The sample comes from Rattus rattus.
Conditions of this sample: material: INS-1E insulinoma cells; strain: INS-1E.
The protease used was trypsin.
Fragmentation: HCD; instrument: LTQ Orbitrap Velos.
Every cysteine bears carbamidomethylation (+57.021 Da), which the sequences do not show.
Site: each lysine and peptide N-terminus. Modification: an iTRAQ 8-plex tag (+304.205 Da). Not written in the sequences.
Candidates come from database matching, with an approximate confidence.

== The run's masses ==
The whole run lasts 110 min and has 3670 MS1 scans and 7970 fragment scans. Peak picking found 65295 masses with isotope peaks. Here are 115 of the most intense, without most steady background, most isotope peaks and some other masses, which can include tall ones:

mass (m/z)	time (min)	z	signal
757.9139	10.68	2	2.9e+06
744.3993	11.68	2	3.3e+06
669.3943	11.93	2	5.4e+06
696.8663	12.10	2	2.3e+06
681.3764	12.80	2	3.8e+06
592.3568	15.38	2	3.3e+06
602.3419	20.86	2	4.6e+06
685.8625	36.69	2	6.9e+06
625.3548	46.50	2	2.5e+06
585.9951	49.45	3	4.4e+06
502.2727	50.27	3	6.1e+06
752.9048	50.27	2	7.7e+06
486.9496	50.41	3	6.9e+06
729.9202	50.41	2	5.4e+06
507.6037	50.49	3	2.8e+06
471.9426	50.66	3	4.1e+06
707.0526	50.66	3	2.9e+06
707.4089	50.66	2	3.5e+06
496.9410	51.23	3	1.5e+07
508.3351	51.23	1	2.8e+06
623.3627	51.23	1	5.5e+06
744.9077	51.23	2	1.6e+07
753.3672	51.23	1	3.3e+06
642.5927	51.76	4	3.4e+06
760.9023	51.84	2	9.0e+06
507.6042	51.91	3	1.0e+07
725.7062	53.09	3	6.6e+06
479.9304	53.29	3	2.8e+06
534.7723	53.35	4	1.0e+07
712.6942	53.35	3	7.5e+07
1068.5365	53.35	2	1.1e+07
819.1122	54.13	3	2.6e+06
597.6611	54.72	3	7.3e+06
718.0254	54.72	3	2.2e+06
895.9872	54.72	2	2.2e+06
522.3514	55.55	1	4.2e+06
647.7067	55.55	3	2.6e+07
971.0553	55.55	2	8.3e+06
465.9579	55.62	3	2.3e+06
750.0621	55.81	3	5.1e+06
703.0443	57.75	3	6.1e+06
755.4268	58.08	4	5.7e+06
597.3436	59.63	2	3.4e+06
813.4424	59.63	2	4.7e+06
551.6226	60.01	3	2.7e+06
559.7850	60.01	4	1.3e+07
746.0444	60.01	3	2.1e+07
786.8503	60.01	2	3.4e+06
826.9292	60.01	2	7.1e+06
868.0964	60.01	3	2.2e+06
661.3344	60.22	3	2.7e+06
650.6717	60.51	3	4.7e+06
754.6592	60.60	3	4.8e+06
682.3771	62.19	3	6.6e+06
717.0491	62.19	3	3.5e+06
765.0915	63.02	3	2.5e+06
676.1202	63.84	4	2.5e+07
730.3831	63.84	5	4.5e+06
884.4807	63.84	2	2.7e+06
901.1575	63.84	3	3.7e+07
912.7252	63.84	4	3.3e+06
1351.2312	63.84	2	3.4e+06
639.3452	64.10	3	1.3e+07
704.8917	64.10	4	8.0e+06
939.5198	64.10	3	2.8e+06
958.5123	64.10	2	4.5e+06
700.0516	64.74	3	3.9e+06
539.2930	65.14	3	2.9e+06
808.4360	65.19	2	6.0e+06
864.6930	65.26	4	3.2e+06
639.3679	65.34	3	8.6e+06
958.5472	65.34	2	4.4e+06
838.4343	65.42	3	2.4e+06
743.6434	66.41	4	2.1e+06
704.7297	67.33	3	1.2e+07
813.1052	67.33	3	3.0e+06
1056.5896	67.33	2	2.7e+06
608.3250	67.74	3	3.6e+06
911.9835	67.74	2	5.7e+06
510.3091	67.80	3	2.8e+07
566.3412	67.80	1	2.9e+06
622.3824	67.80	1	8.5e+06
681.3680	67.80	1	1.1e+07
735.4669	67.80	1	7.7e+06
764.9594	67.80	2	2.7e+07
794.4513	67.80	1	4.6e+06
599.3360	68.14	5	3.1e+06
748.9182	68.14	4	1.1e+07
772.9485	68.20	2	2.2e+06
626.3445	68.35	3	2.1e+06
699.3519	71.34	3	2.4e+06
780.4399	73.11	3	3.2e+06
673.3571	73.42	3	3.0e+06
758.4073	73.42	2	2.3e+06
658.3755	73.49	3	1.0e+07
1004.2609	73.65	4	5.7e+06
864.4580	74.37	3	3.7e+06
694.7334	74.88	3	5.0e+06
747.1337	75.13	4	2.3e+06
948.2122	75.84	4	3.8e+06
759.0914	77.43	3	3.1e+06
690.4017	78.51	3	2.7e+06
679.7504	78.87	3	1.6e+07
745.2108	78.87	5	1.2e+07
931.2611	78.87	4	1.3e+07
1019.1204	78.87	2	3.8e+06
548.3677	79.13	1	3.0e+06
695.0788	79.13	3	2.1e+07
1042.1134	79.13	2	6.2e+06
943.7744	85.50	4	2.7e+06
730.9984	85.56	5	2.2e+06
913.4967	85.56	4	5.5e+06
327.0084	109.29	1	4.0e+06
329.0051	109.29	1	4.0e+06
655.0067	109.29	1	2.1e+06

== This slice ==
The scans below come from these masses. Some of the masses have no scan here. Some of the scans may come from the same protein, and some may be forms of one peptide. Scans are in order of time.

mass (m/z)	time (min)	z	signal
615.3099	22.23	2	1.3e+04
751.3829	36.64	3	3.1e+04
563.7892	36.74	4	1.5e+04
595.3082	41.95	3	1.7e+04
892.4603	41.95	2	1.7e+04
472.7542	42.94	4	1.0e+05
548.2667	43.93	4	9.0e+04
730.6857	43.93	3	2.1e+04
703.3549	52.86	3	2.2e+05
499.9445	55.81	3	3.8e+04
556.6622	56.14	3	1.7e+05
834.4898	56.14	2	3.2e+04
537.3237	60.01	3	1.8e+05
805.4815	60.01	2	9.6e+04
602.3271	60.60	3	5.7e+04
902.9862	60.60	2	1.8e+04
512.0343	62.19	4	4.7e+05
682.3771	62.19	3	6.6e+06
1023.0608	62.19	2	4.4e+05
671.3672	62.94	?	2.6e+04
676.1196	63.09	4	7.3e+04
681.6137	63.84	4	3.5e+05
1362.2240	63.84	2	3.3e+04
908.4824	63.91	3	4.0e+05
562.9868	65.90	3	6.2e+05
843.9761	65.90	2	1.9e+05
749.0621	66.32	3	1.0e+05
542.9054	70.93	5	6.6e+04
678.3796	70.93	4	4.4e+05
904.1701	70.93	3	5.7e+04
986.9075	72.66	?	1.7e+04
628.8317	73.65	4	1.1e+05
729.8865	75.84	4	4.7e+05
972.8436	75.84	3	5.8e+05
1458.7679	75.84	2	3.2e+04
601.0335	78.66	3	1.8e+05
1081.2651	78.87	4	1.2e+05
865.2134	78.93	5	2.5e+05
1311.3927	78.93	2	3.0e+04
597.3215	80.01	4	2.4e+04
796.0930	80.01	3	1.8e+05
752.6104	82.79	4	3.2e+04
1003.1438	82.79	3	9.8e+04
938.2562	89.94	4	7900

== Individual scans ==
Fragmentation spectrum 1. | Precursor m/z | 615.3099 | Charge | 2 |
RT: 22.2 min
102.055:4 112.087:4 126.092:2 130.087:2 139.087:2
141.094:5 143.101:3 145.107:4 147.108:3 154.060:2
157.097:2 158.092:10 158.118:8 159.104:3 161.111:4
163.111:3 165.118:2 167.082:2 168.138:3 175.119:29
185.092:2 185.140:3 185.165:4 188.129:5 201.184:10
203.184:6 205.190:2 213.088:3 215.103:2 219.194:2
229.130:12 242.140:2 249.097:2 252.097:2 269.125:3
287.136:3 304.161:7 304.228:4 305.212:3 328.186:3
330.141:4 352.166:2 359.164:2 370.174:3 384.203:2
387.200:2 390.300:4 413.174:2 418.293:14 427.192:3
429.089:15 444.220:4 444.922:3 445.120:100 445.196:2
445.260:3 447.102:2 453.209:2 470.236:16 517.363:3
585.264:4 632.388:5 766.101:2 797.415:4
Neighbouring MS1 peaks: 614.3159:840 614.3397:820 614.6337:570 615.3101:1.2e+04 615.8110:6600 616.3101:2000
Assigned peaks: none
Likeliest peptide: unassigned

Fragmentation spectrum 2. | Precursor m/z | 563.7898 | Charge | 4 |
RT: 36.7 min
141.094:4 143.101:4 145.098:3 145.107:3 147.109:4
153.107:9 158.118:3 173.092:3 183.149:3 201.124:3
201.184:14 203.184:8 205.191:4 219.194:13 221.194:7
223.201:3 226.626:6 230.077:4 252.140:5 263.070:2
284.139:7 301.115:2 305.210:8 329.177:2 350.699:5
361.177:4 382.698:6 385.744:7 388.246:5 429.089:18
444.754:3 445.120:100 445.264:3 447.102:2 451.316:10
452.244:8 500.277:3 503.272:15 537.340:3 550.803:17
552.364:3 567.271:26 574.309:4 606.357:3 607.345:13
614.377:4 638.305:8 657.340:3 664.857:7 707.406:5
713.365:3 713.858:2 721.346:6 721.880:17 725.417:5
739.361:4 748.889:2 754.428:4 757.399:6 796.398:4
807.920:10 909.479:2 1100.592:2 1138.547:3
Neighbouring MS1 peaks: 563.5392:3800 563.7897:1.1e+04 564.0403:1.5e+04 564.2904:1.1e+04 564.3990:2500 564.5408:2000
Assigned peaks:
* 451.32 = y1+
* 614.38 = y2+
* 385.74 = y3++
* 500.28 = y5++
* 1100.59 = y6+
* 550.80 = y6++
* 607.35 = y7++
* 664.86 = y8++
* 721.88 = y9++
* 757.40 = y10++
* 807.92 = y11++
* 452.24 = b1+
* 567.27 = b2+
* 638.31 = b3+
* 739.36 = b4+
* 713.37 = y9-NH3++
* 748.89 = y10-NH3++
* 503.27 = b2-CH4SO+
* 574.31 = b3-CH4SO+
* 721.35 = b4-H2O+
* 301.12 = internal-AND
* 329.18 = internal-ITN
* 305.21 = whole tag
* 713.86 = y9-NH3++ isotope
Likeliest peptide: M(+15.99)DATANDITNDRYK
Posterior probability: 99%
Protein: Protein disulfide-isomerase A4 (Pdia4, P38659, Rattus norvegicus)

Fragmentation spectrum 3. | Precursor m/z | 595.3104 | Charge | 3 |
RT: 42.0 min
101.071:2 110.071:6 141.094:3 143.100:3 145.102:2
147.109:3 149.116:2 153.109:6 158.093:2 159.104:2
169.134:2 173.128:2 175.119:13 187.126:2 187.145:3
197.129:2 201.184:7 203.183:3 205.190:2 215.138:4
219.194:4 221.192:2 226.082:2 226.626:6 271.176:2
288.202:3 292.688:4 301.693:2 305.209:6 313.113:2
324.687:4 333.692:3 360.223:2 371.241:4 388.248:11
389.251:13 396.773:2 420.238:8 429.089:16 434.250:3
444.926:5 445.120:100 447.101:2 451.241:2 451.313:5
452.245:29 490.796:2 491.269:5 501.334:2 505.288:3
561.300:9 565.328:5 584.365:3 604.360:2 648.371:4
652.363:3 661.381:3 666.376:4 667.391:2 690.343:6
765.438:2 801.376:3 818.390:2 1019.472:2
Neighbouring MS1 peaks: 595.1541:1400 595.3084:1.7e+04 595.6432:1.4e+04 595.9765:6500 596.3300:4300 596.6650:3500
Assigned peaks:
* 175.12 = y1+
* 288.20 = y2+
* 389.25 = y3+
* 561.30 = y5+
* 690.34 = y6+
* 818.39 = y7+
* 1019.47 = y9+
* 452.25 = b1+
* 565.33 = b2+
* 666.38 = b3+
* 765.44 = b4+
* 158.09 = y1-NH3+
* 271.18 = y2-NH3+
* 371.24 = y3-H2O+
* 801.38 = y7-NH3+
* 501.33 = b2-CH4SO+
* 648.37 = b3-H2O+
* 101.07 = Q immonium
* 305.21 = whole tag
Likeliest peptide: M(+15.99)ITVSNQEGDTIR
Posterior probability: 99%
Protein: WD repeat-containing protein 19 (Wdr19, F1LV01, Rattus norvegicus)

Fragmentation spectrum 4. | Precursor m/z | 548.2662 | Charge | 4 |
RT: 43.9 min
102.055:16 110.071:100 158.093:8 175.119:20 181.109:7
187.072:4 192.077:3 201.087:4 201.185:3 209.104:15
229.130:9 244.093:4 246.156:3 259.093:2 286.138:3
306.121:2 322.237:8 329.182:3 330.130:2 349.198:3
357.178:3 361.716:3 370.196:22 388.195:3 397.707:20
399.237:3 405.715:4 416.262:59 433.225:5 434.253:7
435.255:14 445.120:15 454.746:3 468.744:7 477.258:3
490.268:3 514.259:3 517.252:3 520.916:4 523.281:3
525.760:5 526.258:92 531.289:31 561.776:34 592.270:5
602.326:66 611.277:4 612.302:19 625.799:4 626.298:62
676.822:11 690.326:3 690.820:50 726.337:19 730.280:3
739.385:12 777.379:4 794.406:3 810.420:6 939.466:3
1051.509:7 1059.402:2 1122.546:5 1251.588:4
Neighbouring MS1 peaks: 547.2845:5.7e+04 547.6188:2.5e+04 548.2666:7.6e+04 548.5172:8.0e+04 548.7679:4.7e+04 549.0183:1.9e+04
Assigned peaks:
* 175.12 = y1+
* 246.16 = y2+
* 416.26 = y4+
* 531.29 = y5+
* 602.33 = y6+
* 739.39 = y7+
* 370.20 = y7++
* 810.42 = y8+
* 405.72 = y8++
* 939.47 = y9+
* 523.28 = b1+
* 794.41 = b3+
* 397.71 = b3++
* 433.23 = b4++
* 468.74 = b5++
* 1051.51 = b6+
* 526.26 = b6++
* 1122.55 = b7+
* 561.78 = b7++
* 1251.59 = b8+
* 626.30 = b8++
* 690.82 = b9++
* 726.34 = b10++
* 592.27 = b13+++
* 611.28 = b14+++
* 158.09 = y1-NH3+
* 229.13 = y2-NH3+
* 399.24 = y4-NH3+
* 514.26 = y5-NH3+
* 777.38 = b3-NH3+
* 517.25 = b6-H2O++
* 181.11 = internal-AH-CO
* 187.07 = internal-DA
* 201.09 = internal-AE
* 209.10 = internal-AH
* 244.09 = internal-ADG
* 259.09 = internal-EE
* 286.14 = internal-DGL
* 330.13 = internal-AEE
* 357.18 = internal-ADGL
* 102.06 = E immonium
* 110.07 = H immonium
Likeliest peptide: W(+31.99)RDAADAEEAHADGLAR
Posterior probability: 90%
Protein: RING-type E3 ubiquitin transferase (Pja1, A0A8I6AEG5, Rattus norvegicus)

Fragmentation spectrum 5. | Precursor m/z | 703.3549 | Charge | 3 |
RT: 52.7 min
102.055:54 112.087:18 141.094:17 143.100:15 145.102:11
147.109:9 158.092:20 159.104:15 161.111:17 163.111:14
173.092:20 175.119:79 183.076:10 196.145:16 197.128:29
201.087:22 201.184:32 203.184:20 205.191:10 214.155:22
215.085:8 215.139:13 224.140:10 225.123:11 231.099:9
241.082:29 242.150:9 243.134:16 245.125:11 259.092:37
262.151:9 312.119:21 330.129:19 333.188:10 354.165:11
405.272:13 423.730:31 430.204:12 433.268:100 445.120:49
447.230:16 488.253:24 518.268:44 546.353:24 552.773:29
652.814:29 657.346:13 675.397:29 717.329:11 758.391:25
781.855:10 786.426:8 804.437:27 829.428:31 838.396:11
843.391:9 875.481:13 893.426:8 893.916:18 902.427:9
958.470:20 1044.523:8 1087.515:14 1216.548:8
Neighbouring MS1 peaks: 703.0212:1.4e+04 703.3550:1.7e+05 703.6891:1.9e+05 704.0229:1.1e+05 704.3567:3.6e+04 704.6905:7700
Assigned peaks:
* 175.12 = y1+
* 262.15 = y2+
* 333.19 = y3+
* 447.23 = y4+
* 518.27 = y5+
* 423.73 = y8++
* 488.25 = y9++
* 552.77 = y10++
* 652.81 = y12++
* 717.33 = y13++
* 781.86 = y14++
* 838.40 = y15++
* 433.27 = b1+
* 546.35 = b2+
* 675.40 = b3+
* 804.44 = b4+
* 875.48 = b5+
* 158.09 = y1-NH3+
* 245.13 = y2-NH3+
* 430.20 = y4-NH3+
* 657.35 = y6-NH3+
* 758.39 = y7-NH3+
* 829.43 = y8-NH3+
* 958.47 = y9-NH3+
* 1087.52 = y10-NH3+
* 1216.55 = y11-NH3+
* 786.43 = b4-H2O+
* 405.27 = a1+
* 173.09 = internal-AT
* 183.08 = internal-EA-H2O
* 201.09 = internal-EA
* 215.14 = internal-LE-CO
* 225.12 = internal-LE-H2O
* 231.10 = internal-EE-CO
* 241.08 = internal-EE-H2O
* 243.13 = internal-LE
* 259.09 = internal-EE
* 312.12 = internal-EEA-H2O
* 330.13 = internal-EEA
* 102.06 = E immonium
* 112.09 = R-NH3 immonium
Likeliest peptide: QLEEAEEEATRANASR
Posterior probability: 99%
Protein: Myosin-10 (Myh10, Q9JLT0, Rattus norvegicus)

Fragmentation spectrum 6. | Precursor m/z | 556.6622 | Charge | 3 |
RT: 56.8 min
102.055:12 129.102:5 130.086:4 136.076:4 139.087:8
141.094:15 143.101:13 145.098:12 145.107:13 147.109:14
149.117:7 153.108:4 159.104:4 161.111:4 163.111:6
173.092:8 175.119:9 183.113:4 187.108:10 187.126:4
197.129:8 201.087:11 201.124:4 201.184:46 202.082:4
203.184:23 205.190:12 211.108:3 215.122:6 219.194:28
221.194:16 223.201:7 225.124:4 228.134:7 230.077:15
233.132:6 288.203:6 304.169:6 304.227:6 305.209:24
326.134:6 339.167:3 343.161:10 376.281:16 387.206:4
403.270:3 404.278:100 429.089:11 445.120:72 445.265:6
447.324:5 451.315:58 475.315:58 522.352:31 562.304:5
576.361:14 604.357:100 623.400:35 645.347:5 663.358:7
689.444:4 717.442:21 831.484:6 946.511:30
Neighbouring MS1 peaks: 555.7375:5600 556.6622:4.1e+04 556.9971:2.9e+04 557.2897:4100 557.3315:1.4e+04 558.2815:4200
Assigned peaks:
* 451.32 = y1+
* 522.35 = y2+
* 623.40 = y3+
* 404.28 = b1+
* 475.32 = b2+
* 604.36 = b3+
* 717.44 = b4+
* 831.48 = b5+
* 946.51 = b6+
* 376.28 = a1+
* 447.32 = a2+
* 576.36 = a3+
* 689.44 = a4+
* 145.10 = internal-TA-CO
* 173.09 = internal-TA
* 183.11 = internal-VT-H2O
* 201.09 = internal-AE
* 201.12 = internal-VT
* 202.08 = internal-ND-CO
* 228.13 = internal-LN
* 230.08 = internal-ND
* 343.16 = internal-LND
* 102.06 = E immonium
* 305.21 = whole tag
Likeliest peptide: VAELNDVTAK
Posterior probability: 99%
Protein: RING finger protein 141 (Rnf141, Q6IV57, Rattus norvegicus)

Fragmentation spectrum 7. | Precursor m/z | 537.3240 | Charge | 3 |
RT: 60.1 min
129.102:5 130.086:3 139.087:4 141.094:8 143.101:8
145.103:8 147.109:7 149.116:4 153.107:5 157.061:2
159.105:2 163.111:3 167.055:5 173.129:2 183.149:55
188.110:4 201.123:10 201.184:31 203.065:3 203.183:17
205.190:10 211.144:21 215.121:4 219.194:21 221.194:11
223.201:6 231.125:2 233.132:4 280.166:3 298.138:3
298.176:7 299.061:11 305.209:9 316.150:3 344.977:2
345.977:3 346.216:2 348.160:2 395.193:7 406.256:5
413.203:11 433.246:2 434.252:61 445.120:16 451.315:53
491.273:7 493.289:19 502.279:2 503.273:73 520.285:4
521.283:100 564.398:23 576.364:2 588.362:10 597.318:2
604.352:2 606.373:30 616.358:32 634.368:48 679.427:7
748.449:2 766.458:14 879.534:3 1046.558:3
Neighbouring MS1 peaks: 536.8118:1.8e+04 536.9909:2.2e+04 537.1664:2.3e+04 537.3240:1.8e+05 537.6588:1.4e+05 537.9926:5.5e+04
Assigned peaks:
* 451.32 = y1+
* 564.40 = y2+
* 679.43 = y3+
* 766.46 = y4+
* 879.53 = y5+
* 434.25 = b1+
* 521.28 = b2+
* 634.37 = b3+
* 1046.56 = b7+
* 748.45 = y4-H2O+
* 503.27 = b2-H2O+
* 616.36 = b3-H2O+
* 406.26 = a1+
* 493.29 = a2+
* 606.37 = a3+
* 173.13 = internal-SI-CO
* 183.15 = internal-IP-CO
* 201.12 = internal-SI
* 203.07 = internal-SD
* 211.14 = internal-IP
* 280.17 = internal-SIP-H2O
* 298.14 = internal-LSD-H2O
* 298.18 = internal-SIP
* 316.15 = internal-LSD
* 413.20 = internal-PLSD
* 305.21 = whole tag
Likeliest peptide: ESIPLSDLK
Posterior probability: 99%
Protein: TBC1 domain containing kinase (Tbck, A0ABK0M685, Rattus norvegicus)

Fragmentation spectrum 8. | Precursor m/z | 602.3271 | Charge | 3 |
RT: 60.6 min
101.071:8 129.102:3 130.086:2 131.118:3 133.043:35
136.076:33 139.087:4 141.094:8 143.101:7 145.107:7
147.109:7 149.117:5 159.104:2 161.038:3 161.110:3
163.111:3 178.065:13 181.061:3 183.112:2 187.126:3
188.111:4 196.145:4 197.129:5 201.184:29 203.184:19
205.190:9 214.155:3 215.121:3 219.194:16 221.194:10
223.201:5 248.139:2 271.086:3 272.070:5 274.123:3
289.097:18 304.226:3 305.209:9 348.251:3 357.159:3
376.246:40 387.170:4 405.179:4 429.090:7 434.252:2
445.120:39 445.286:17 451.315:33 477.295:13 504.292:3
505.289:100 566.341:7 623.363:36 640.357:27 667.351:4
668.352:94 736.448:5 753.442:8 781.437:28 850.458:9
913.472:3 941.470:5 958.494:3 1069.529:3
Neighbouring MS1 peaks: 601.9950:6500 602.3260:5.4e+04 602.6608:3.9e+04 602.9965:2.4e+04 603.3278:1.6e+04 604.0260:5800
Assigned peaks:
* 451.32 = y1+
* 566.34 = y2+
* 623.36 = y3+
* 736.45 = y4+
* 376.25 = b1+
* 505.29 = b2+
* 668.35 = b3+
* 781.44 = b4+
* 941.47 = b5+
* 1069.53 = b6+
* 348.25 = a1+
* 477.30 = a2+
* 640.36 = a3+
* 753.44 = a4+
* 913.47 = a5+
* 274.12 = internal-LC
* 289.10 = internal-CQ
* 101.07 = Q immonium
* 133.04 = C(cam) immonium
* 136.08 = Y immonium
* 305.21 = whole tag
Likeliest peptide: AEYLCQIGDK
Posterior probability: 99%
Protein: 26S proteasome non-ATPase regulatory subunit 6 (Psmd6, Q6PCT9, Rattus norvegicus)

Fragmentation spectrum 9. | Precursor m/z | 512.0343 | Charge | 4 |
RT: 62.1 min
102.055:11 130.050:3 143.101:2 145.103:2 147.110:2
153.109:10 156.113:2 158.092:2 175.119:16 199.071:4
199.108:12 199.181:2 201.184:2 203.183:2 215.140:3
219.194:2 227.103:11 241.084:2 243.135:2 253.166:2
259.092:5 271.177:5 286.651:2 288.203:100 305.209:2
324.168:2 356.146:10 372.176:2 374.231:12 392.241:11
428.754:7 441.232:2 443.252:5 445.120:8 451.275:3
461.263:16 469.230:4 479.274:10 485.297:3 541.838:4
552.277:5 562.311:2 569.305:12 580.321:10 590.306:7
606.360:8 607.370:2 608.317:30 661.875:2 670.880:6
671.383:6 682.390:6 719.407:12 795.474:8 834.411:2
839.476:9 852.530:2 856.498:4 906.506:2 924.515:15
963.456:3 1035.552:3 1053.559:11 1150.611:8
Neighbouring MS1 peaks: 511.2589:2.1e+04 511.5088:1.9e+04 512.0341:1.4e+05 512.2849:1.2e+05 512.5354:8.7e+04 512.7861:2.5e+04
Assigned peaks:
* 175.12 = y1+
* 288.20 = y2+
* 856.50 = y7+
* 428.75 = y7++
* 485.30 = y8++
* 541.84 = y9++
* 606.36 = y10++
* 670.88 = y11++
* 719.41 = y12++
* 392.24 = b1+
* 479.27 = b2+
* 608.32 = b3+
* 834.41 = b5+
* 963.46 = b6+
* 158.09 = y1-NH3+
* 271.18 = y2-NH3+
* 839.48 = y7-NH3+
* 661.88 = y11-H2O++
* 461.26 = b2-H2O+
* 590.31 = b3-H2O+
* 580.32 = a3+
* 199.11 = internal-EP-CO
* 215.14 = internal-EI-CO
* 227.10 = internal-EP
* 241.08 = internal-EE-H2O
* 243.14 = internal-EI
* 259.09 = internal-EE
* 356.15 = internal-EPE
* 372.18 = internal-EEI
* 469.23 = internal-PEEI
* 569.31 = internal-PSRLD
* 682.39 = internal-PSRLDI
* 102.06 = E immonium
* 305.21 = whole tag
* 671.38 = y11++ isotope
Likeliest peptide: SSEPEEIIPSRLDIR
Posterior probability: 99%
Protein: Tyrosine--tRNA ligase, cytoplasmic (Yars1, Q4KM49, Rattus norvegicus)

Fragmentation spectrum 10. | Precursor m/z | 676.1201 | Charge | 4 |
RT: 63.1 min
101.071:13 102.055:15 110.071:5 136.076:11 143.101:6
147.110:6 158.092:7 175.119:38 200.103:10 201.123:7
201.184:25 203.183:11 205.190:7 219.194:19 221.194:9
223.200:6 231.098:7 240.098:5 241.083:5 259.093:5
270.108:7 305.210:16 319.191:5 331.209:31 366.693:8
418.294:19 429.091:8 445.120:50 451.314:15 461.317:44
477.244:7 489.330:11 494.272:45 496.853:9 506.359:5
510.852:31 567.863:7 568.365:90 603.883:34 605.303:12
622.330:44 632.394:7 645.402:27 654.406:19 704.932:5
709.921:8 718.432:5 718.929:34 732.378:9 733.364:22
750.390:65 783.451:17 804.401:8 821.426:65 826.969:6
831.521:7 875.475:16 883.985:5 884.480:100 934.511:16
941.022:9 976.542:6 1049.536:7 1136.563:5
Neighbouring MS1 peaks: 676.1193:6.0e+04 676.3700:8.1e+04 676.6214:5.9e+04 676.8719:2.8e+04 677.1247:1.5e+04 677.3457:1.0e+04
Assigned peaks:
* 175.12 = y1+
* 331.21 = y3+
* 494.27 = y4+
* 622.33 = y5+
* 750.39 = y6+
* 821.43 = y7+
* 934.51 = y8+
* 1049.54 = y9+
* 1136.56 = y10+
* 418.29 = b1+
* 489.33 = b2+
* 461.32 = b3++
* 510.85 = b4++
* 568.37 = b5++
* 603.88 = b6++
* 654.41 = b7++
* 718.93 = b8++
* 783.45 = b9++
* 826.97 = b10++
* 884.48 = b11++
* 941.02 = b12++
* 976.54 = b13++
* 158.09 = y1-NH3+
* 477.24 = y4-NH3+
* 605.30 = y5-NH3+
* 733.36 = y6-NH3+
* 804.40 = y7-NH3+
* 645.40 = b7-H2O++
* 709.92 = b8-H2O++
* 875.48 = b11-H2O++
* 200.10 = internal-AQ
* 231.10 = internal-TE
* 241.08 = internal-EE-H2O
* 259.09 = internal-EE
* 718.43 = internal-AKVD
* 101.07 = Q immonium
* 102.06 = E immonium
* 136.08 = Y immonium
* 305.21 = whole tag
Likeliest peptide: LAKVDATEESDLAQQYGVR
Posterior probability: 99%
Protein: Protein disulfide-isomerase (P4hb, P04785, Rattus norvegicus)

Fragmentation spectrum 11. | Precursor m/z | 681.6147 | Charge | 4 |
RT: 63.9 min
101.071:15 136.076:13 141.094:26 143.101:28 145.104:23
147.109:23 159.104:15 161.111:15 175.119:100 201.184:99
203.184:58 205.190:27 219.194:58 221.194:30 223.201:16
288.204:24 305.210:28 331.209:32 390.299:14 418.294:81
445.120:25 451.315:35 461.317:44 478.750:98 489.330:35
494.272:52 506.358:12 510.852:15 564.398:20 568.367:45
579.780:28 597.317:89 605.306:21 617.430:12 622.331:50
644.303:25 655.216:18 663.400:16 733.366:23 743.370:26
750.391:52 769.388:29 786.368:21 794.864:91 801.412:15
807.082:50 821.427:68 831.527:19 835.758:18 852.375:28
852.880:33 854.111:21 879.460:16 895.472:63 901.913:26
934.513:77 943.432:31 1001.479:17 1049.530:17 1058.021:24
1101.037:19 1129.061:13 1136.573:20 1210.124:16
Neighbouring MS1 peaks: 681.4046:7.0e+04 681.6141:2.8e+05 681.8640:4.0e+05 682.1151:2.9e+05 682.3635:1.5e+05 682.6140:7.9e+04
Against scan 10, the neutral mass is about 21.98 Da heavier. Recurring here: scan 10's y3+, y4+, y5+, y6+, y7+, y8+, y9+ and y10+. Moved by the same mass, divided by the ion's charge: that scan's b11++ to 895.47.
Assigned peaks:
* 175.12 = y1+
* 331.21 = y3+
* 494.27 = y4+
* 622.33 = y5+
* 750.39 = y6+
* 821.43 = y7+
* 934.51 = y8+
* 1049.53 = y9+
* 1136.57 = y10+
* 644.30 = y11++
* 794.86 = y14++
* 852.38 = y15++
* 901.91 = y16++
* 769.39 = y18+++
* 418.29 = b1+
* 489.33 = b2+
* 461.32 = b3++
* 510.85 = b4++
* 568.37 = b5++
* 895.47 = b11++
* 605.31 = y5-NH3+
* 733.37 = y6-NH3+
* 390.30 = a1+
* 101.07 = Q immonium
* 136.08 = Y immonium
* 305.21 = whole tag
* 852.88 = y15++ isotope
Likeliest peptide: LAKVDATEESDLAQQYGVR with a sodium ion in place of a proton (+21.982 Da); the site is not settled
Posterior probability: 90%
Protein: Protein disulfide-isomerase (P4hb, P04785, Rattus norvegicus)

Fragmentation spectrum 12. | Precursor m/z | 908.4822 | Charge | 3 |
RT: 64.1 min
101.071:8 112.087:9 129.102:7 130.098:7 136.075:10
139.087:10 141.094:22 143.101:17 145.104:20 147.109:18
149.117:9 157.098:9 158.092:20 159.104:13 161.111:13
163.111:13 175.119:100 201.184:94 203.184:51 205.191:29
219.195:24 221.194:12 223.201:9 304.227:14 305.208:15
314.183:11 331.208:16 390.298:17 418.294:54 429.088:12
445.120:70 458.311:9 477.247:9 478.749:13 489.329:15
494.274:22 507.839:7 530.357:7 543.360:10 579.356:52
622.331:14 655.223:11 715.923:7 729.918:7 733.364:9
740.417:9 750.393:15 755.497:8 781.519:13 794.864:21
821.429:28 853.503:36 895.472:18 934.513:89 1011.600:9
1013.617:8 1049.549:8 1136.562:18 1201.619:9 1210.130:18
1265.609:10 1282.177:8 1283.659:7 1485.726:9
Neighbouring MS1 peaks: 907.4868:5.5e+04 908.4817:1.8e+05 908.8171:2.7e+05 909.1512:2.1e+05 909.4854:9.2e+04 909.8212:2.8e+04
The same neutral mass as scan 11, in a different charge state and at about the same time. A modification may sit on another residue here, which would move the fragments between the two sites. Shared peaks include scan 11's y4+, y5+, y6+, y7+, y8+, y9+, y10+ and y14++.
Assigned peaks:
* 175.12 = y1+
* 331.21 = y3+
* 494.27 = y4+
* 622.33 = y5+
* 750.39 = y6+
* 821.43 = y7+
* 934.51 = y8+
* 1049.55 = y9+
* 1136.56 = y10+
* 1265.61 = y11+
* 794.86 = y14++
* 418.29 = b1+
* 489.33 = b2+
* 729.92 = b8++
* 895.47 = b11++
* 158.09 = y1-NH3+
* 314.18 = y3-NH3+
* 477.25 = y4-NH3+
* 733.36 = y6-NH3+
* 390.30 = a1+
* 129.10 = internal-GV-CO
* 157.10 = internal-GV
* 101.07 = Q immonium
* 112.09 = R-NH3 immonium
* 136.08 = Y immonium
* 305.21 = whole tag
Likeliest peptide: LAKVDATEESDLAQQYGVR + a sodium ion in place of a proton (+21.982 Da) (site open)
Posterior probability: 90%
Protein: Protein disulfide-isomerase (P4hb, P04785, Rattus norvegicus)

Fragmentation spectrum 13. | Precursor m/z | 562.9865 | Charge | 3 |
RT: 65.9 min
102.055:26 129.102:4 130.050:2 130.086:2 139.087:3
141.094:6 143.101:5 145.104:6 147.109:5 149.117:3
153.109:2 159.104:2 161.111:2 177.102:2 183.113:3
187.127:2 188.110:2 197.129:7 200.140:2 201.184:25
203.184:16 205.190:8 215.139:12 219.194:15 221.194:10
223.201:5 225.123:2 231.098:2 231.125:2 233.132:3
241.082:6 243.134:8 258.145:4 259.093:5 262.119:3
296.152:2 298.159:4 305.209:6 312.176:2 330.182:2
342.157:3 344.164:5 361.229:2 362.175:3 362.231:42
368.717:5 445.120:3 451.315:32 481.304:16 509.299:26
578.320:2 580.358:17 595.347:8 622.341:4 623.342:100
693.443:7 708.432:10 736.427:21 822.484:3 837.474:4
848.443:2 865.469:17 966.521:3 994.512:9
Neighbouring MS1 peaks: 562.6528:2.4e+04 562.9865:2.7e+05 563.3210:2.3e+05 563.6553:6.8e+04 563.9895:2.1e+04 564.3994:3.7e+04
Assigned peaks:
* 451.32 = y1+
* 580.36 = y2+
* 693.44 = y3+
* 822.48 = y4+
* 362.23 = b1+
* 509.30 = b2+
* 623.34 = b3+
* 736.43 = b4+
* 865.47 = b5+
* 994.51 = b6+
* 848.44 = b5-NH3+
* 481.30 = a2+
* 595.35 = a3+
* 708.43 = a4+
* 837.47 = a5+
* 966.52 = a6+
* 215.14 = internal-LE-CO
* 225.12 = internal-LE-H2O
* 231.10 = internal-EE-CO
* 241.08 = internal-EE-H2O
* 243.13 = internal-LE
* 259.09 = internal-EE
* 262.12 = internal-FN
* 102.06 = E immonium
* 305.21 = whole tag
Likeliest peptide: GFNLEELEK
Posterior probability: 99%
Protein: Guanine nucleotide-binding protein-like 3 (Gnl3, Q811S9, Rattus norvegicus)

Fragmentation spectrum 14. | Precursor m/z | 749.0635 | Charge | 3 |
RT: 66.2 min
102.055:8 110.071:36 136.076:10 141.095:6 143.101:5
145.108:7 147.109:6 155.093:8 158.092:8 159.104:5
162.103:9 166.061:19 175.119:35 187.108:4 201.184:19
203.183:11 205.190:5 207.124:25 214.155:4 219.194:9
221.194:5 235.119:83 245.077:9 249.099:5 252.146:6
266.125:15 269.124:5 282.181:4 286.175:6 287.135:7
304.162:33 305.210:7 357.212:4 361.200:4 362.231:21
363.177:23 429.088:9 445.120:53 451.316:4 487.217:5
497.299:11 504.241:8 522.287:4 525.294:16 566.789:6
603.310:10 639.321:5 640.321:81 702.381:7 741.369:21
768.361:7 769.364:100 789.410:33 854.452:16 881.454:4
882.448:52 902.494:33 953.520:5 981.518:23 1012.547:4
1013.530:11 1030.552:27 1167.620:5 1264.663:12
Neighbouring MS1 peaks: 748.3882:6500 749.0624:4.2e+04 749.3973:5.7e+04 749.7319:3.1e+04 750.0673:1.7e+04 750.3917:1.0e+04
Assigned peaks:
* 175.12 = y1+
* 304.16 = y2+
* 504.24 = y4+
* 603.31 = y5+
* 702.38 = y6+
* 789.41 = y7+
* 902.49 = y8+
* 1030.55 = y9+
* 1167.62 = y10+
* 1264.66 = y11+
* 362.23 = b1+
* 525.29 = b2+
* 640.32 = b3+
* 769.36 = b4+
* 882.45 = b5+
* 981.52 = b6+
* 158.09 = y1-NH3+
* 287.14 = y2-NH3+
* 487.22 = y4-NH3+
* 1012.55 = y9-H2O+
* 1013.53 = y9-NH3+
* 497.30 = a2+
* 741.37 = a4+
* 854.45 = a5+
* 953.52 = a6+
* 187.11 = internal-SV
* 207.12 = internal-PH-CO
* 235.12 = internal-PH
* 245.08 = internal-DE
* 266.13 = internal-HQ
* 286.18 = internal-SVV
* 357.21 = internal-SVVA
* 363.18 = internal-PHQ
* 102.06 = E immonium
* 110.07 = H immonium
* 136.08 = Y immonium
* 305.21 = whole tag
Likeliest peptide: GYDELVPHQISVVAEER
Posterior probability: 99%
Protein: Glycogen debranching enzyme (Agl, A6HVA9, Rattus norvegicus)

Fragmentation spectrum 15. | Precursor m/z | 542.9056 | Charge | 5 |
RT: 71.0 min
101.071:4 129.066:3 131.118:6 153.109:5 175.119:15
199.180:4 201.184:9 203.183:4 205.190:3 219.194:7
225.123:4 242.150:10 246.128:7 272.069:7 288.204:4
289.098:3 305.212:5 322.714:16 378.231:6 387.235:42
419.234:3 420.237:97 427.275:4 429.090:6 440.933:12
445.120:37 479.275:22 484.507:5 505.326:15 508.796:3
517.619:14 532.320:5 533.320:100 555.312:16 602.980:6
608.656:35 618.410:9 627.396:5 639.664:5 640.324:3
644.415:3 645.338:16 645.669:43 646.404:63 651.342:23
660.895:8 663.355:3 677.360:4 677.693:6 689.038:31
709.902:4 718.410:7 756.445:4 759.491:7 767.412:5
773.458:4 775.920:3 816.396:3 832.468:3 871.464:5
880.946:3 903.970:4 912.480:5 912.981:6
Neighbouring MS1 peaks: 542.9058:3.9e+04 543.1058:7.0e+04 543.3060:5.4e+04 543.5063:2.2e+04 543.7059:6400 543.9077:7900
Assigned peaks:
* 175.12 = y1+
* 288.20 = y2+
* 644.42 = y5+
* 322.71 = y5++
* 773.46 = y6+
* 387.24 = y6++
* 660.90 = y8++
* 440.93 = y8+++
* 718.41 = y9++
* 479.28 = y9+++
* 775.92 = y10++
* 517.62 = y10+++
* 832.47 = y11++
* 555.31 = y11+++
* 912.48 = y12++
* 608.66 = y12+++
* 651.34 = y13+++
* 689.04 = y14+++
* 420.24 = b1+
* 533.32 = b2+
* 646.40 = b3+
* 759.49 = b4+
* 427.28 = y3-NH3+
* 627.40 = y5-NH3+
* 756.45 = y6-NH3+
* 378.23 = y6-H2O++
* 871.46 = y7-NH3+
* 709.90 = y9-NH3++
* 767.41 = y10-NH3++
* 903.97 = y12-NH3++
* 505.33 = a2+
* 618.41 = a3+
* 242.15 = internal-LQ
* 289.10 = internal-QC
* 663.36 = internal-DDK
* 101.07 = Q immonium
* 305.21 = whole tag
* 912.98 = y12++ isotope
Likeliest peptide: DLILQCLDDKDESIRLR
Posterior probability: 99%
Protein: AP-3 complex subunit delta-1 (Ap3d1, F7F0K5, Rattus norvegicus)

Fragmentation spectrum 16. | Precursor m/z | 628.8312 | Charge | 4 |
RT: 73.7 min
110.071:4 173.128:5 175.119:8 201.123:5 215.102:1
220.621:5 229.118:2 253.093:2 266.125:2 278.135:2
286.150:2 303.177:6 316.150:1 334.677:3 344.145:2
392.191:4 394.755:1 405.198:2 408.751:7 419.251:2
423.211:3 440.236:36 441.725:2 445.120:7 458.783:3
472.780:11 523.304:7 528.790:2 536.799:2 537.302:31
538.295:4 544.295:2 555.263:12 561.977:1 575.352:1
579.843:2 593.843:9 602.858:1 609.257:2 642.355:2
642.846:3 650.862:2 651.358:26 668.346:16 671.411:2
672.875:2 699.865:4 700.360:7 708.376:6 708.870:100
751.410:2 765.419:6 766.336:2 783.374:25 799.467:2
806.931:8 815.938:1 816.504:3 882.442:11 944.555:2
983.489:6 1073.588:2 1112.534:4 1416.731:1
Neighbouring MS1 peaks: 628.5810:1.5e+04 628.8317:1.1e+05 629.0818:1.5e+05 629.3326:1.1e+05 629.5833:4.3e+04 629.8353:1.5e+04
Assigned peaks:
* 175.12 = y1+
* 303.18 = y2+
* 440.24 = y3+
* 220.62 = y3++
* 555.26 = y4+
* 278.14 = y4++
* 668.35 = y5+
* 334.68 = y5++
* 783.37 = y6+
* 392.19 = y6++
* 882.44 = y7+
* 441.73 = y7++
* 983.49 = y8+
* 419.25 = b1+
* 575.35 = b2+
* 816.50 = b4+
* 408.75 = b4++
* 944.56 = b5+
* 472.78 = b5++
* 1073.59 = b6+
* 537.30 = b6++
* 593.84 = b7++
* 651.36 = b8++
* 1416.73 = b9+
* 708.87 = b9++
* 765.42 = b10++
* 815.94 = b11++
* 286.15 = y2-NH3+
* 423.21 = y3-NH3+
* 671.41 = b3-NH3+
* 799.47 = b4-NH3+
* 528.79 = b6-NH3++
* 642.36 = b8-H2O++
* 642.85 = b8-NH3++
* 699.87 = b9-H2O++
* 700.36 = b9-NH3++
* 806.93 = b11-H2O++
* 173.13 = internal-TV-CO
* 201.12 = internal-TV
* 215.10 = internal-VD
* 229.12 = internal-LD
* 253.09 = internal-DH
* 266.13 = internal-HQ
* 316.15 = internal-TVD
* 344.15 = internal-LDD
* 110.07 = H immonium
Likeliest peptide: NRLQQELDDLTVDLDHQR
Posterior probability: 99%
Protein: Myosin-10 (Myh10, Q9JLT0, Rattus norvegicus)

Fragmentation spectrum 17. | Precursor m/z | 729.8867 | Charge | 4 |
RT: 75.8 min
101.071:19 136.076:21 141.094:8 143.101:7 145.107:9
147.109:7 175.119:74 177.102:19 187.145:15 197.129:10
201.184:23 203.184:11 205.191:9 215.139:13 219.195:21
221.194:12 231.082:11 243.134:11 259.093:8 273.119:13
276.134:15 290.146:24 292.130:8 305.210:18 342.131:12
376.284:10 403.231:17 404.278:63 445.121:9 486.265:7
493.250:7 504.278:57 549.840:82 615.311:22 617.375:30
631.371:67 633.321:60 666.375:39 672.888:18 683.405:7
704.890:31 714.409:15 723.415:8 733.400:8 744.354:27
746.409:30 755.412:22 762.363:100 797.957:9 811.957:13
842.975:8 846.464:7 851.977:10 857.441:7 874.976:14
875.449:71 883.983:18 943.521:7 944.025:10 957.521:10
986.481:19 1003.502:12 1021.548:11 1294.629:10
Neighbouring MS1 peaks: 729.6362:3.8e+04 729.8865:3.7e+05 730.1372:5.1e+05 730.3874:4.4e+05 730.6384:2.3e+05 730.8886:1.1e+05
Assigned peaks:
* 175.12 = y1+
* 290.15 = y2+
* 403.23 = y3+
* 504.28 = y4+
* 633.32 = y5+
* 762.36 = y6+
* 875.45 = y7+
* 1003.50 = y8+
* 1294.63 = y11+
* 404.28 = b1+
* 666.38 = b3+
* 549.84 = b4++
* 631.37 = b5++
* 704.89 = b6++
* 755.41 = b7++
* 811.96 = b8++
* 883.98 = b10++
* 957.52 = b11++
* 1021.55 = b12++
* 273.12 = y2-NH3+
* 486.27 = y4-H2O+
* 615.31 = y5-H2O+
* 744.35 = y6-H2O+
* 857.44 = y7-H2O+
* 986.48 = y8-NH3+
* 493.25 = y8-H2O++
* 746.41 = b7-H2O++
* 846.46 = b9-H2O++
* 874.98 = b10-H2O++
* 376.28 = a1+
* 187.15 = internal-TI-CO
* 197.13 = internal-TI-H2O
* 215.14 = internal-TI
* 243.13 = internal-IE
* 259.09 = internal-EE
* 276.13 = internal-FQ
* 292.13 = internal-SGF
* 101.07 = Q immonium
* 136.08 = Y immonium
* 305.21 = whole tag
Likeliest peptide: VFDKYM(+15.99)TISGFQIEETIDR
Posterior probability: 99%
Protein: Annexin A5 (Anxa5, P14668, Rattus norvegicus)

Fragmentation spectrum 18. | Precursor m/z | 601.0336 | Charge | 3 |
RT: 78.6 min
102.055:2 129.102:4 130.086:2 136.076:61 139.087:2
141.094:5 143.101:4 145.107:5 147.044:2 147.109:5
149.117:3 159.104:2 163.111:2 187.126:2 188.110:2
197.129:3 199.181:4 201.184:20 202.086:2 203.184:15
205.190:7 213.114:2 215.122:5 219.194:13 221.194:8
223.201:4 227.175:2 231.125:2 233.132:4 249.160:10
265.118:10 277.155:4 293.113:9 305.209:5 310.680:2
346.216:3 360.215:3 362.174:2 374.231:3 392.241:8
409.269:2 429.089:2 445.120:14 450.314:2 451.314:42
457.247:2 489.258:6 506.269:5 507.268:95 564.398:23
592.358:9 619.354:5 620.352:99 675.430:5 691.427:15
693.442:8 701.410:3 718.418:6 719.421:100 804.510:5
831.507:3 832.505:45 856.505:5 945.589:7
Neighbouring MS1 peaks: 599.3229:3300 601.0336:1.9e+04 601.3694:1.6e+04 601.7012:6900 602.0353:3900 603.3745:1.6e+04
Assigned peaks:
* 451.31 = y1+
* 564.40 = y2+
* 693.44 = y3+
* 856.51 = y4+
* 392.24 = b1+
* 507.27 = b2+
* 620.35 = b3+
* 719.42 = b4+
* 832.51 = b5+
* 945.59 = b6+
* 675.43 = y3-H2O+
* 489.26 = b2-H2O+
* 701.41 = b4-H2O+
* 592.36 = a3+
* 691.43 = a4+
* 804.51 = a5+
* 199.18 = internal-LL-CO
* 227.18 = internal-LL
* 249.16 = internal-LY-CO
* 265.12 = internal-YE-CO
* 277.16 = internal-LY
* 293.11 = internal-YE
* 102.06 = E immonium
* 136.08 = Y immonium
* 305.21 = whole tag
Likeliest peptide: SDLVLLYELK
Posterior probability: 99%
Protein: DNA methyltransferase 1-associated protein 1 (Dmap1, F7FQE3, Rattus norvegicus)

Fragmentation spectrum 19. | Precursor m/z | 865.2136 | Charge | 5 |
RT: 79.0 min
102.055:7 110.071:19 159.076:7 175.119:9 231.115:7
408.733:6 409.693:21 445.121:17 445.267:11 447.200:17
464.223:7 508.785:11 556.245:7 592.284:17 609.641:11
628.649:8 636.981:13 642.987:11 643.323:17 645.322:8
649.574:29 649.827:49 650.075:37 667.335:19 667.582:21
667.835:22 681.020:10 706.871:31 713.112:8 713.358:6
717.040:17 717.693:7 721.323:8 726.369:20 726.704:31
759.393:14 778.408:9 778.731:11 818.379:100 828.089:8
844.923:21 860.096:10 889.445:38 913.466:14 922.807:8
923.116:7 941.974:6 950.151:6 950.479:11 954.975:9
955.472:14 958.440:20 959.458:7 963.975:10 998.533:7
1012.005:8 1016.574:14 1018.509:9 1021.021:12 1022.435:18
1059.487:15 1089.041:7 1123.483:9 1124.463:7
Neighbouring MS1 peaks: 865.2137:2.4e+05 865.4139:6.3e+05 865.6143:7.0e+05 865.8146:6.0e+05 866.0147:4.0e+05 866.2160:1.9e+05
Assigned peaks:
* 175.12 = y1+
* 464.22 = y3+
* 592.28 = y4+
* 721.32 = y5+
* 818.38 = y6+
* 409.69 = y6++
* 1022.44 = y8+
* 1123.48 = y9+
* 408.73 = b4++
* 1016.57 = b6+
* 508.79 = b6++
* 706.87 = b10++
* 844.92 = b12++
* 963.98 = b14++
* 642.99 = b14+++
* 1089.04 = b16++
* 726.37 = b16+++
* 759.39 = b17+++
* 889.45 = b21+++
* 447.20 = y3-NH3+
* 958.44 = y8-CH4SO+
* 1059.49 = y9-CH4SO+
* 954.98 = b14-H2O++
* 955.47 = b14-NH3++
* 1012.01 = b15-NH3++
* 159.08 = internal-TG
* 102.06 = E immonium
* 110.07 = H immonium
* 643.32 = b14+++ isotope
* 726.70 = b16+++ isotope
* 959.46 = y8-CH4SO+ isotope
Likeliest peptide: ERPEISPPSDFEHTIHVGFDAVTGEFTGM(+15.99)PEQW(+31.99)AR
Posterior probability: 85%
Protein: Serine/threonine-protein kinase PAK 2 (Pak2, Q64303, Rattus norvegicus)

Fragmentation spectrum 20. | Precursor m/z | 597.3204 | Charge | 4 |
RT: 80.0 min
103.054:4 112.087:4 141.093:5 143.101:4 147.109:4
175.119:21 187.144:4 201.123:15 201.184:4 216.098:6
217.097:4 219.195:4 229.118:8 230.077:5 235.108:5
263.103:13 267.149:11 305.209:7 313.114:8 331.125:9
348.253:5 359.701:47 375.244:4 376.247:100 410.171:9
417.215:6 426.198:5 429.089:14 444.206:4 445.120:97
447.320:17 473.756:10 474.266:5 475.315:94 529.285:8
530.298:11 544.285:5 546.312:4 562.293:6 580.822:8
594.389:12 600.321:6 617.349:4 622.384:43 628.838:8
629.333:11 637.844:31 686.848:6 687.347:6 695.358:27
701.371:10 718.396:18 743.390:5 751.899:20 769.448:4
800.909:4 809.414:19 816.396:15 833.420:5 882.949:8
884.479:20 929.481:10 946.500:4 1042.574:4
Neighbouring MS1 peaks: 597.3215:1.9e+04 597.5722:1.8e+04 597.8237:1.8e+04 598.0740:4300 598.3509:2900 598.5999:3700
Assigned peaks:
* 175.12 = y1+
* 546.31 = y5+
* 617.35 = y6+
* 718.40 = y7+
* 359.70 = y7++
* 833.42 = y8+
* 417.22 = y8++
* 946.50 = y9+
* 473.76 = y9++
* 530.30 = y10++
* 580.82 = y11++
* 637.84 = y12++
* 695.36 = y13++
* 751.90 = y14++
* 809.41 = y15++
* 882.95 = y16++
* 376.25 = b1+
* 475.32 = b2+
* 622.38 = b3+
* 769.45 = b4+
* 884.48 = b5+
* 529.29 = y5-NH3+
* 600.32 = y6-NH3+
* 701.37 = y7-NH3+
* 816.40 = y8-NH3+
* 929.48 = y9-NH3+
* 1042.57 = y10-NH3+
* 628.84 = y12-H2O++
* 629.33 = y12-NH3++
* 686.85 = y13-NH3++
* 743.39 = y14-NH3++
* 800.91 = y15-NH3++
* 348.25 = a1+
* 447.32 = a2+
* 594.39 = a3+
* 201.12 = internal-DL-CO
* 216.10 = internal-NT
* 229.12 = internal-DL
* 230.08 = internal-DN
* 235.11 = internal-FD-CO
* 263.10 = internal-FD
* 313.11 = internal-DNT-H2O
* 331.13 = internal-DNT
* 410.17 = internal-FFD
* 444.21 = internal-LDNT
* 112.09 = R-NH3 immonium
* 305.21 = whole tag
* 474.27 = y9++ isotope
* 687.35 = y13-NH3++ isotope
Likeliest peptide: AVFFDLDNTLIDTAGASRR
Posterior probability: 99%
Protein: N-acylneuraminate-9-phosphatase (Nanp, Q5M969, Rattus norvegicus)

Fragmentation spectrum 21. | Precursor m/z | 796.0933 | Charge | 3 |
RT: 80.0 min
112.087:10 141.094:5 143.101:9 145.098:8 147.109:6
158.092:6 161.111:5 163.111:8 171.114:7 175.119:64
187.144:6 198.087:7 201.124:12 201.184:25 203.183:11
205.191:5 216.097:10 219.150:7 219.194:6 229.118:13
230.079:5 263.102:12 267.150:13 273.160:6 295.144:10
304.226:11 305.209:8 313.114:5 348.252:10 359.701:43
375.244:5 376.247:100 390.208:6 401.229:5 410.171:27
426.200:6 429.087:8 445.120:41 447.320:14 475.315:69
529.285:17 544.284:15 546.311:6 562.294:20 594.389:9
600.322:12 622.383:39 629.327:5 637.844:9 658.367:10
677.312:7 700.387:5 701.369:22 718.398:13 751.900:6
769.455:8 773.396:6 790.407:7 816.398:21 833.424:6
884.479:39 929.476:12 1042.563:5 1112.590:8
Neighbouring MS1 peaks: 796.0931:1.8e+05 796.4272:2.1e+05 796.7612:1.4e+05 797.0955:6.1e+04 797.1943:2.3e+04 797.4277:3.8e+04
The same neutral mass as scan 20, in a different charge state and at about the same time. Shared peaks include that scan's b5+, y1+, y5+, y7+, y7++, y8+, y12++ and y14++.
Assigned peaks:
* 175.12 = y1+
* 546.31 = y5+
* 718.40 = y7+
* 359.70 = y7++
* 833.42 = y8+
* 637.84 = y12++
* 751.90 = y14++
* 376.25 = b1+
* 475.32 = b2+
* 622.38 = b3+
* 769.46 = b4+
* 884.48 = b5+
* 1112.59 = b7+
* 158.09 = y1-NH3+
* 401.23 = y3-NH3+
* 529.29 = y5-NH3+
* 600.32 = y6-NH3+
* 700.39 = y7-H2O+
* 701.37 = y7-NH3+
* 816.40 = y8-NH3+
* 929.48 = y9-NH3+
* 1042.56 = y10-NH3+
* 629.33 = y12-NH3++
* 348.25 = a1+
* 447.32 = a2+
* 594.39 = a3+
* 198.09 = internal-NT-H2O
* 201.12 = internal-DL-CO
* 216.10 = internal-NT
* 229.12 = internal-DL
* 230.08 = internal-DN
* 263.10 = internal-FD
* 267.15 = internal-FF-CO
* 295.14 = internal-FF
* 410.17 = internal-FFD
* 112.09 = R-NH3 immonium
* 305.21 = whole tag
Likeliest peptide: AVFFDLDNTLIDTAGASRR
Posterior probability: 99%
Protein: N-acylneuraminate-9-phosphatase (Nanp, Q5M969, Rattus norvegicus)

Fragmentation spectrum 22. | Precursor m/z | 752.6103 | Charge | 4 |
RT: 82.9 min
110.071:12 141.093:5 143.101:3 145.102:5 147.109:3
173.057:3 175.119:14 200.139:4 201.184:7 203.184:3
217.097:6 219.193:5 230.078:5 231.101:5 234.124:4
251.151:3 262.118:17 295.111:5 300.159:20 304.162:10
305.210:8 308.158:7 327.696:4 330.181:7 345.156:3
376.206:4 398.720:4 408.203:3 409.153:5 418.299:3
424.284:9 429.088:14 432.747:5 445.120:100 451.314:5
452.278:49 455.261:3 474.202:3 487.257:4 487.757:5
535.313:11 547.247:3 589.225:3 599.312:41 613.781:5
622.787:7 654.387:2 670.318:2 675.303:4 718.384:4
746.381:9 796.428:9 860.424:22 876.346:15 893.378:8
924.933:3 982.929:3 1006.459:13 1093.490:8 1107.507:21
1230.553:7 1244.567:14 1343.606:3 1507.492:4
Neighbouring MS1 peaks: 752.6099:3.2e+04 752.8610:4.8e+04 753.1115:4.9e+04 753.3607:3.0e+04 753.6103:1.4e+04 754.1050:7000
Assigned peaks:
* 175.12 = y1+
* 304.16 = y2+
* 547.25 = y4+
* 675.30 = y5+
* 893.38 = y6+
* 1006.46 = y7+
* 1107.51 = y8+
* 1244.57 = y9+
* 622.79 = y9++
* 924.93 = y15++
* 452.28 = b1+
* 599.31 = b2+
* 746.38 = b3+
* 860.42 = b4+
* 876.35 = y6-NH3+
* 613.78 = y9-H2O++
* 670.32 = y10-H2O++
* 535.31 = b2-CH4SO+
* 796.43 = b4-CH4SO+
* 1343.61 = b20-H2O++
* 424.28 = a1+
* 718.38 = a3+
* 173.06 = internal-DG
* 230.08 = internal-DGG
* 231.10 = internal-TE
* 234.12 = internal-FN-CO
* 251.15 = internal-LH
* 262.12 = internal-FN
* 295.11 = internal-M(+15.99)F
* 300.16 = internal-IAD
* 409.15 = internal-M(+15.99)FN
* 110.07 = H immonium
* 305.21 = whole tag
Likeliest peptide: FM(+15.99)FNIADGGFTELHTLW(+31.99)QNEER
Posterior probability: 90%
Protein: Chromodomain-helicase-DNA-binding protein 5 (Chd5, D3ZD32, Rattus norvegicus)

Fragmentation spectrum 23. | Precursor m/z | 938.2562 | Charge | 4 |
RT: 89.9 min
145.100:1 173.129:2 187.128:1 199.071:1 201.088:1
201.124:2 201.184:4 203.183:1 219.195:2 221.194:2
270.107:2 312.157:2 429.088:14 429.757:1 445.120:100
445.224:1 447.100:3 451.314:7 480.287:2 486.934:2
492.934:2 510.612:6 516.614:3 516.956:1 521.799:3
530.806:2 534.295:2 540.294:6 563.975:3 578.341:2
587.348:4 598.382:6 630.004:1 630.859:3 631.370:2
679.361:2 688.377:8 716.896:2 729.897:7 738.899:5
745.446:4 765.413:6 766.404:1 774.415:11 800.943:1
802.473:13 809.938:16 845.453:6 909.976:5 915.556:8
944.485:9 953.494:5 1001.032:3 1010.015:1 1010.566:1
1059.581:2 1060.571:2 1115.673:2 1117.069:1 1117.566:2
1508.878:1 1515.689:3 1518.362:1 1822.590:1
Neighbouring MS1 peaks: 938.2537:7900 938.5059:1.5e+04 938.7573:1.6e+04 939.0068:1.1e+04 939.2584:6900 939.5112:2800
Assigned peaks:
* 451.31 = y1+
* 598.38 = y2+
* 745.45 = y3+
* 802.47 = y4+
* 915.56 = y5+
* 1115.67 = y7+
* 429.76 = b6++
* 480.29 = b7++
* 530.81 = b8++
* 587.35 = b9++
* 630.86 = b10++
* 688.38 = b11++
* 738.90 = b12++
* 774.42 = b13++
* 809.94 = b14++
* 845.45 = b15++
* 909.98 = b16++
* 953.49 = b17++
* 1010.02 = b18++
* 1059.58 = b19++
* 1117.07 = b20++
* 521.80 = b8-H2O++
* 578.34 = b9-H2O++
* 679.36 = b11-H2O++
* 729.90 = b12-H2O++
* 765.41 = b13-H2O++
* 800.94 = b14-H2O++
* 944.49 = b17-H2O++
* 1001.03 = b18-H2O++
* 173.13 = internal-LS-CO
* 201.09 = internal-AE
* 201.12 = internal-LS
* 631.37 = b10++ isotope
* 1117.57 = b20++ isotope
Likeliest peptide: RTGPAATTLSDTAAAESLVDSSEVTVIGFFK
Posterior probability: 99%
Protein: Protein disulfide-isomerase (P4hb, P04785, Rattus norvegicus)

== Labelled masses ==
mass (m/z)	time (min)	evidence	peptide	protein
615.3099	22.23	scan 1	not assigned	-
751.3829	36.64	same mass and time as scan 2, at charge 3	M(+15.99)DATANDITNDRYK	Pdia4
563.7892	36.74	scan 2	M(+15.99)DATANDITNDRYK	Pdia4
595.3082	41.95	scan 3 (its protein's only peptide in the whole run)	M(+15.99)ITVSNQEGDTIR	Wdr19 (rests on one peptide)
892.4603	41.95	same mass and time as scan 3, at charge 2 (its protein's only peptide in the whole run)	M(+15.99)ITVSNQEGDTIR	Wdr19 (rests on one peptide)
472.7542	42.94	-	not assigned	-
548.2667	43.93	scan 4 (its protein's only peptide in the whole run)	W(+31.99)RDAADAEEAHADGLAR	Pja1 (rests on one peptide)
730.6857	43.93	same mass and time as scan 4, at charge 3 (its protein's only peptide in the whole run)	W(+31.99)RDAADAEEAHADGLAR	Pja1 (rests on one peptide)
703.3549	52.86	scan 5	QLEEAEEEATRANASR	Myh10
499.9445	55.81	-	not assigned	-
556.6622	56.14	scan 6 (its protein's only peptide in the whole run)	VAELNDVTAK	Rnf141 (rests on one peptide)
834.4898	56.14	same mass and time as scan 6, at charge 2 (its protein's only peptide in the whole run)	VAELNDVTAK	Rnf141 (rests on one peptide)
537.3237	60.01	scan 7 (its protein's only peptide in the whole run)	ESIPLSDLK	Tbck (rests on one peptide)
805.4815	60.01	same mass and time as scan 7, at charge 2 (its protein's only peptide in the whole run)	ESIPLSDLK	Tbck (rests on one peptide)
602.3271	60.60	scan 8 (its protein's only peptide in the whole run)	AEYLCQIGDK	Psmd6 (rests on one peptide)
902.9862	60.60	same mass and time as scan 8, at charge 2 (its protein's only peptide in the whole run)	AEYLCQIGDK	Psmd6 (rests on one peptide)
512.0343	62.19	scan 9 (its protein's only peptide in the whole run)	SSEPEEIIPSRLDIR	Yars1 (rests on one peptide)
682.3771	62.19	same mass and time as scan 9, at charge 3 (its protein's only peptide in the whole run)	SSEPEEIIPSRLDIR	Yars1 (rests on one peptide)
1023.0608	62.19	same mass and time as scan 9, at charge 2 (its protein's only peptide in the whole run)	SSEPEEIIPSRLDIR	Yars1 (rests on one peptide)
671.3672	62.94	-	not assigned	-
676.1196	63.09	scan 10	LAKVDATEESDLAQQYGVR	P4hb
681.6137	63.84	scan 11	LAKVDATEESDLAQQYGVR + a sodium ion in place of a proton (+21.982 Da) (site open)	P4hb
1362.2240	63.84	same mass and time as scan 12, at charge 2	LAKVDATEESDLAQQYGVR with a sodium ion in place of a proton (+21.982 Da); the site is not settled	P4hb
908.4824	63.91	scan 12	LAKVDATEESDLAQQYGVR with a sodium ion in place of a proton (+21.982 Da) (unlocalised)	P4hb
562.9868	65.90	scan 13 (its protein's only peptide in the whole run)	GFNLEELEK	Gnl3 (rests on one peptide)
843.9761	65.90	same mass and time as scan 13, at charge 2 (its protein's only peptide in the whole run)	GFNLEELEK	Gnl3 (rests on one peptide)
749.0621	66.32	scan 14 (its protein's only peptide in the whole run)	GYDELVPHQISVVAEER	Agl (rests on one peptide)
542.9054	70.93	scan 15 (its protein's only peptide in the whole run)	DLILQCLDDKDESIRLR	Ap3d1 (rests on one peptide)
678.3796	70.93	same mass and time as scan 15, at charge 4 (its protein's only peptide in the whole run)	DLILQCLDDKDESIRLR	Ap3d1 (rests on one peptide)
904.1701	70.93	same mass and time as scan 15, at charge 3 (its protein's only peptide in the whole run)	DLILQCLDDKDESIRLR	Ap3d1 (rests on one peptide)
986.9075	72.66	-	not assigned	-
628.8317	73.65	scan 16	NRLQQELDDLTVDLDHQR	Myh10
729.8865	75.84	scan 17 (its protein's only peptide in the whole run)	VFDKYM(+15.99)TISGFQIEETIDR	Anxa5 (rests on one peptide)
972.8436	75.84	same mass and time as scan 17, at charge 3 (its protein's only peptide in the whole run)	VFDKYM(+15.99)TISGFQIEETIDR	Anxa5 (rests on one peptide)
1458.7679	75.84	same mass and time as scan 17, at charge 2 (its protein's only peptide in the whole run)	VFDKYM(+15.99)TISGFQIEETIDR	Anxa5 (rests on one peptide)
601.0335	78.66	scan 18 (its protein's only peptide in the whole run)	SDLVLLYELK	Dmap1 (rests on one peptide)
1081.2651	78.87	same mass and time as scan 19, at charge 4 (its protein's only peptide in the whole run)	ERPEISPPSDFEHTIHVGFDAVTGEFTGM(+15.99)PEQW(+31.99)AR	Pak2 (rests on one peptide)
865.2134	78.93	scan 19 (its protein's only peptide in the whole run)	ERPEISPPSDFEHTIHVGFDAVTGEFTGM(+15.99)PEQW(+31.99)AR	Pak2 (rests on one peptide)
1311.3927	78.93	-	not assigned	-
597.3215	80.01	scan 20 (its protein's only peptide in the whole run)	AVFFDLDNTLIDTAGASRR	Nanp (rests on one peptide)
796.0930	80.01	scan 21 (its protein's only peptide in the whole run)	AVFFDLDNTLIDTAGASRR	Nanp (rests on one peptide)
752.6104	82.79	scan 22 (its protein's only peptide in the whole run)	FM(+15.99)FNIADGGFTELHTLW(+31.99)QNEER	Chd5 (rests on one peptide)
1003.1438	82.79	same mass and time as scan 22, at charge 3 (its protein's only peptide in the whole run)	FM(+15.99)FNIADGGFTELHTLW(+31.99)QNEER	Chd5 (rests on one peptide)
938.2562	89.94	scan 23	RTGPAATTLSDTAAAESLVDSSEVTVIGFFK	P4hb

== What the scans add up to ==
- Scans 5 and 16: 2 peptides of Myosin-10 (Myh10, Q9JLT0, Rattus norvegicus). These scans cover residues 1423-1440 and 1885-1900 of its 1976 residues.
- Scans 10, 11, 12 and 23: 2 peptides of Protein disulfide-isomerase (P4hb, P04785, Rattus norvegicus). These scans cover residues 81-99 and 134-164 of its 509 residues.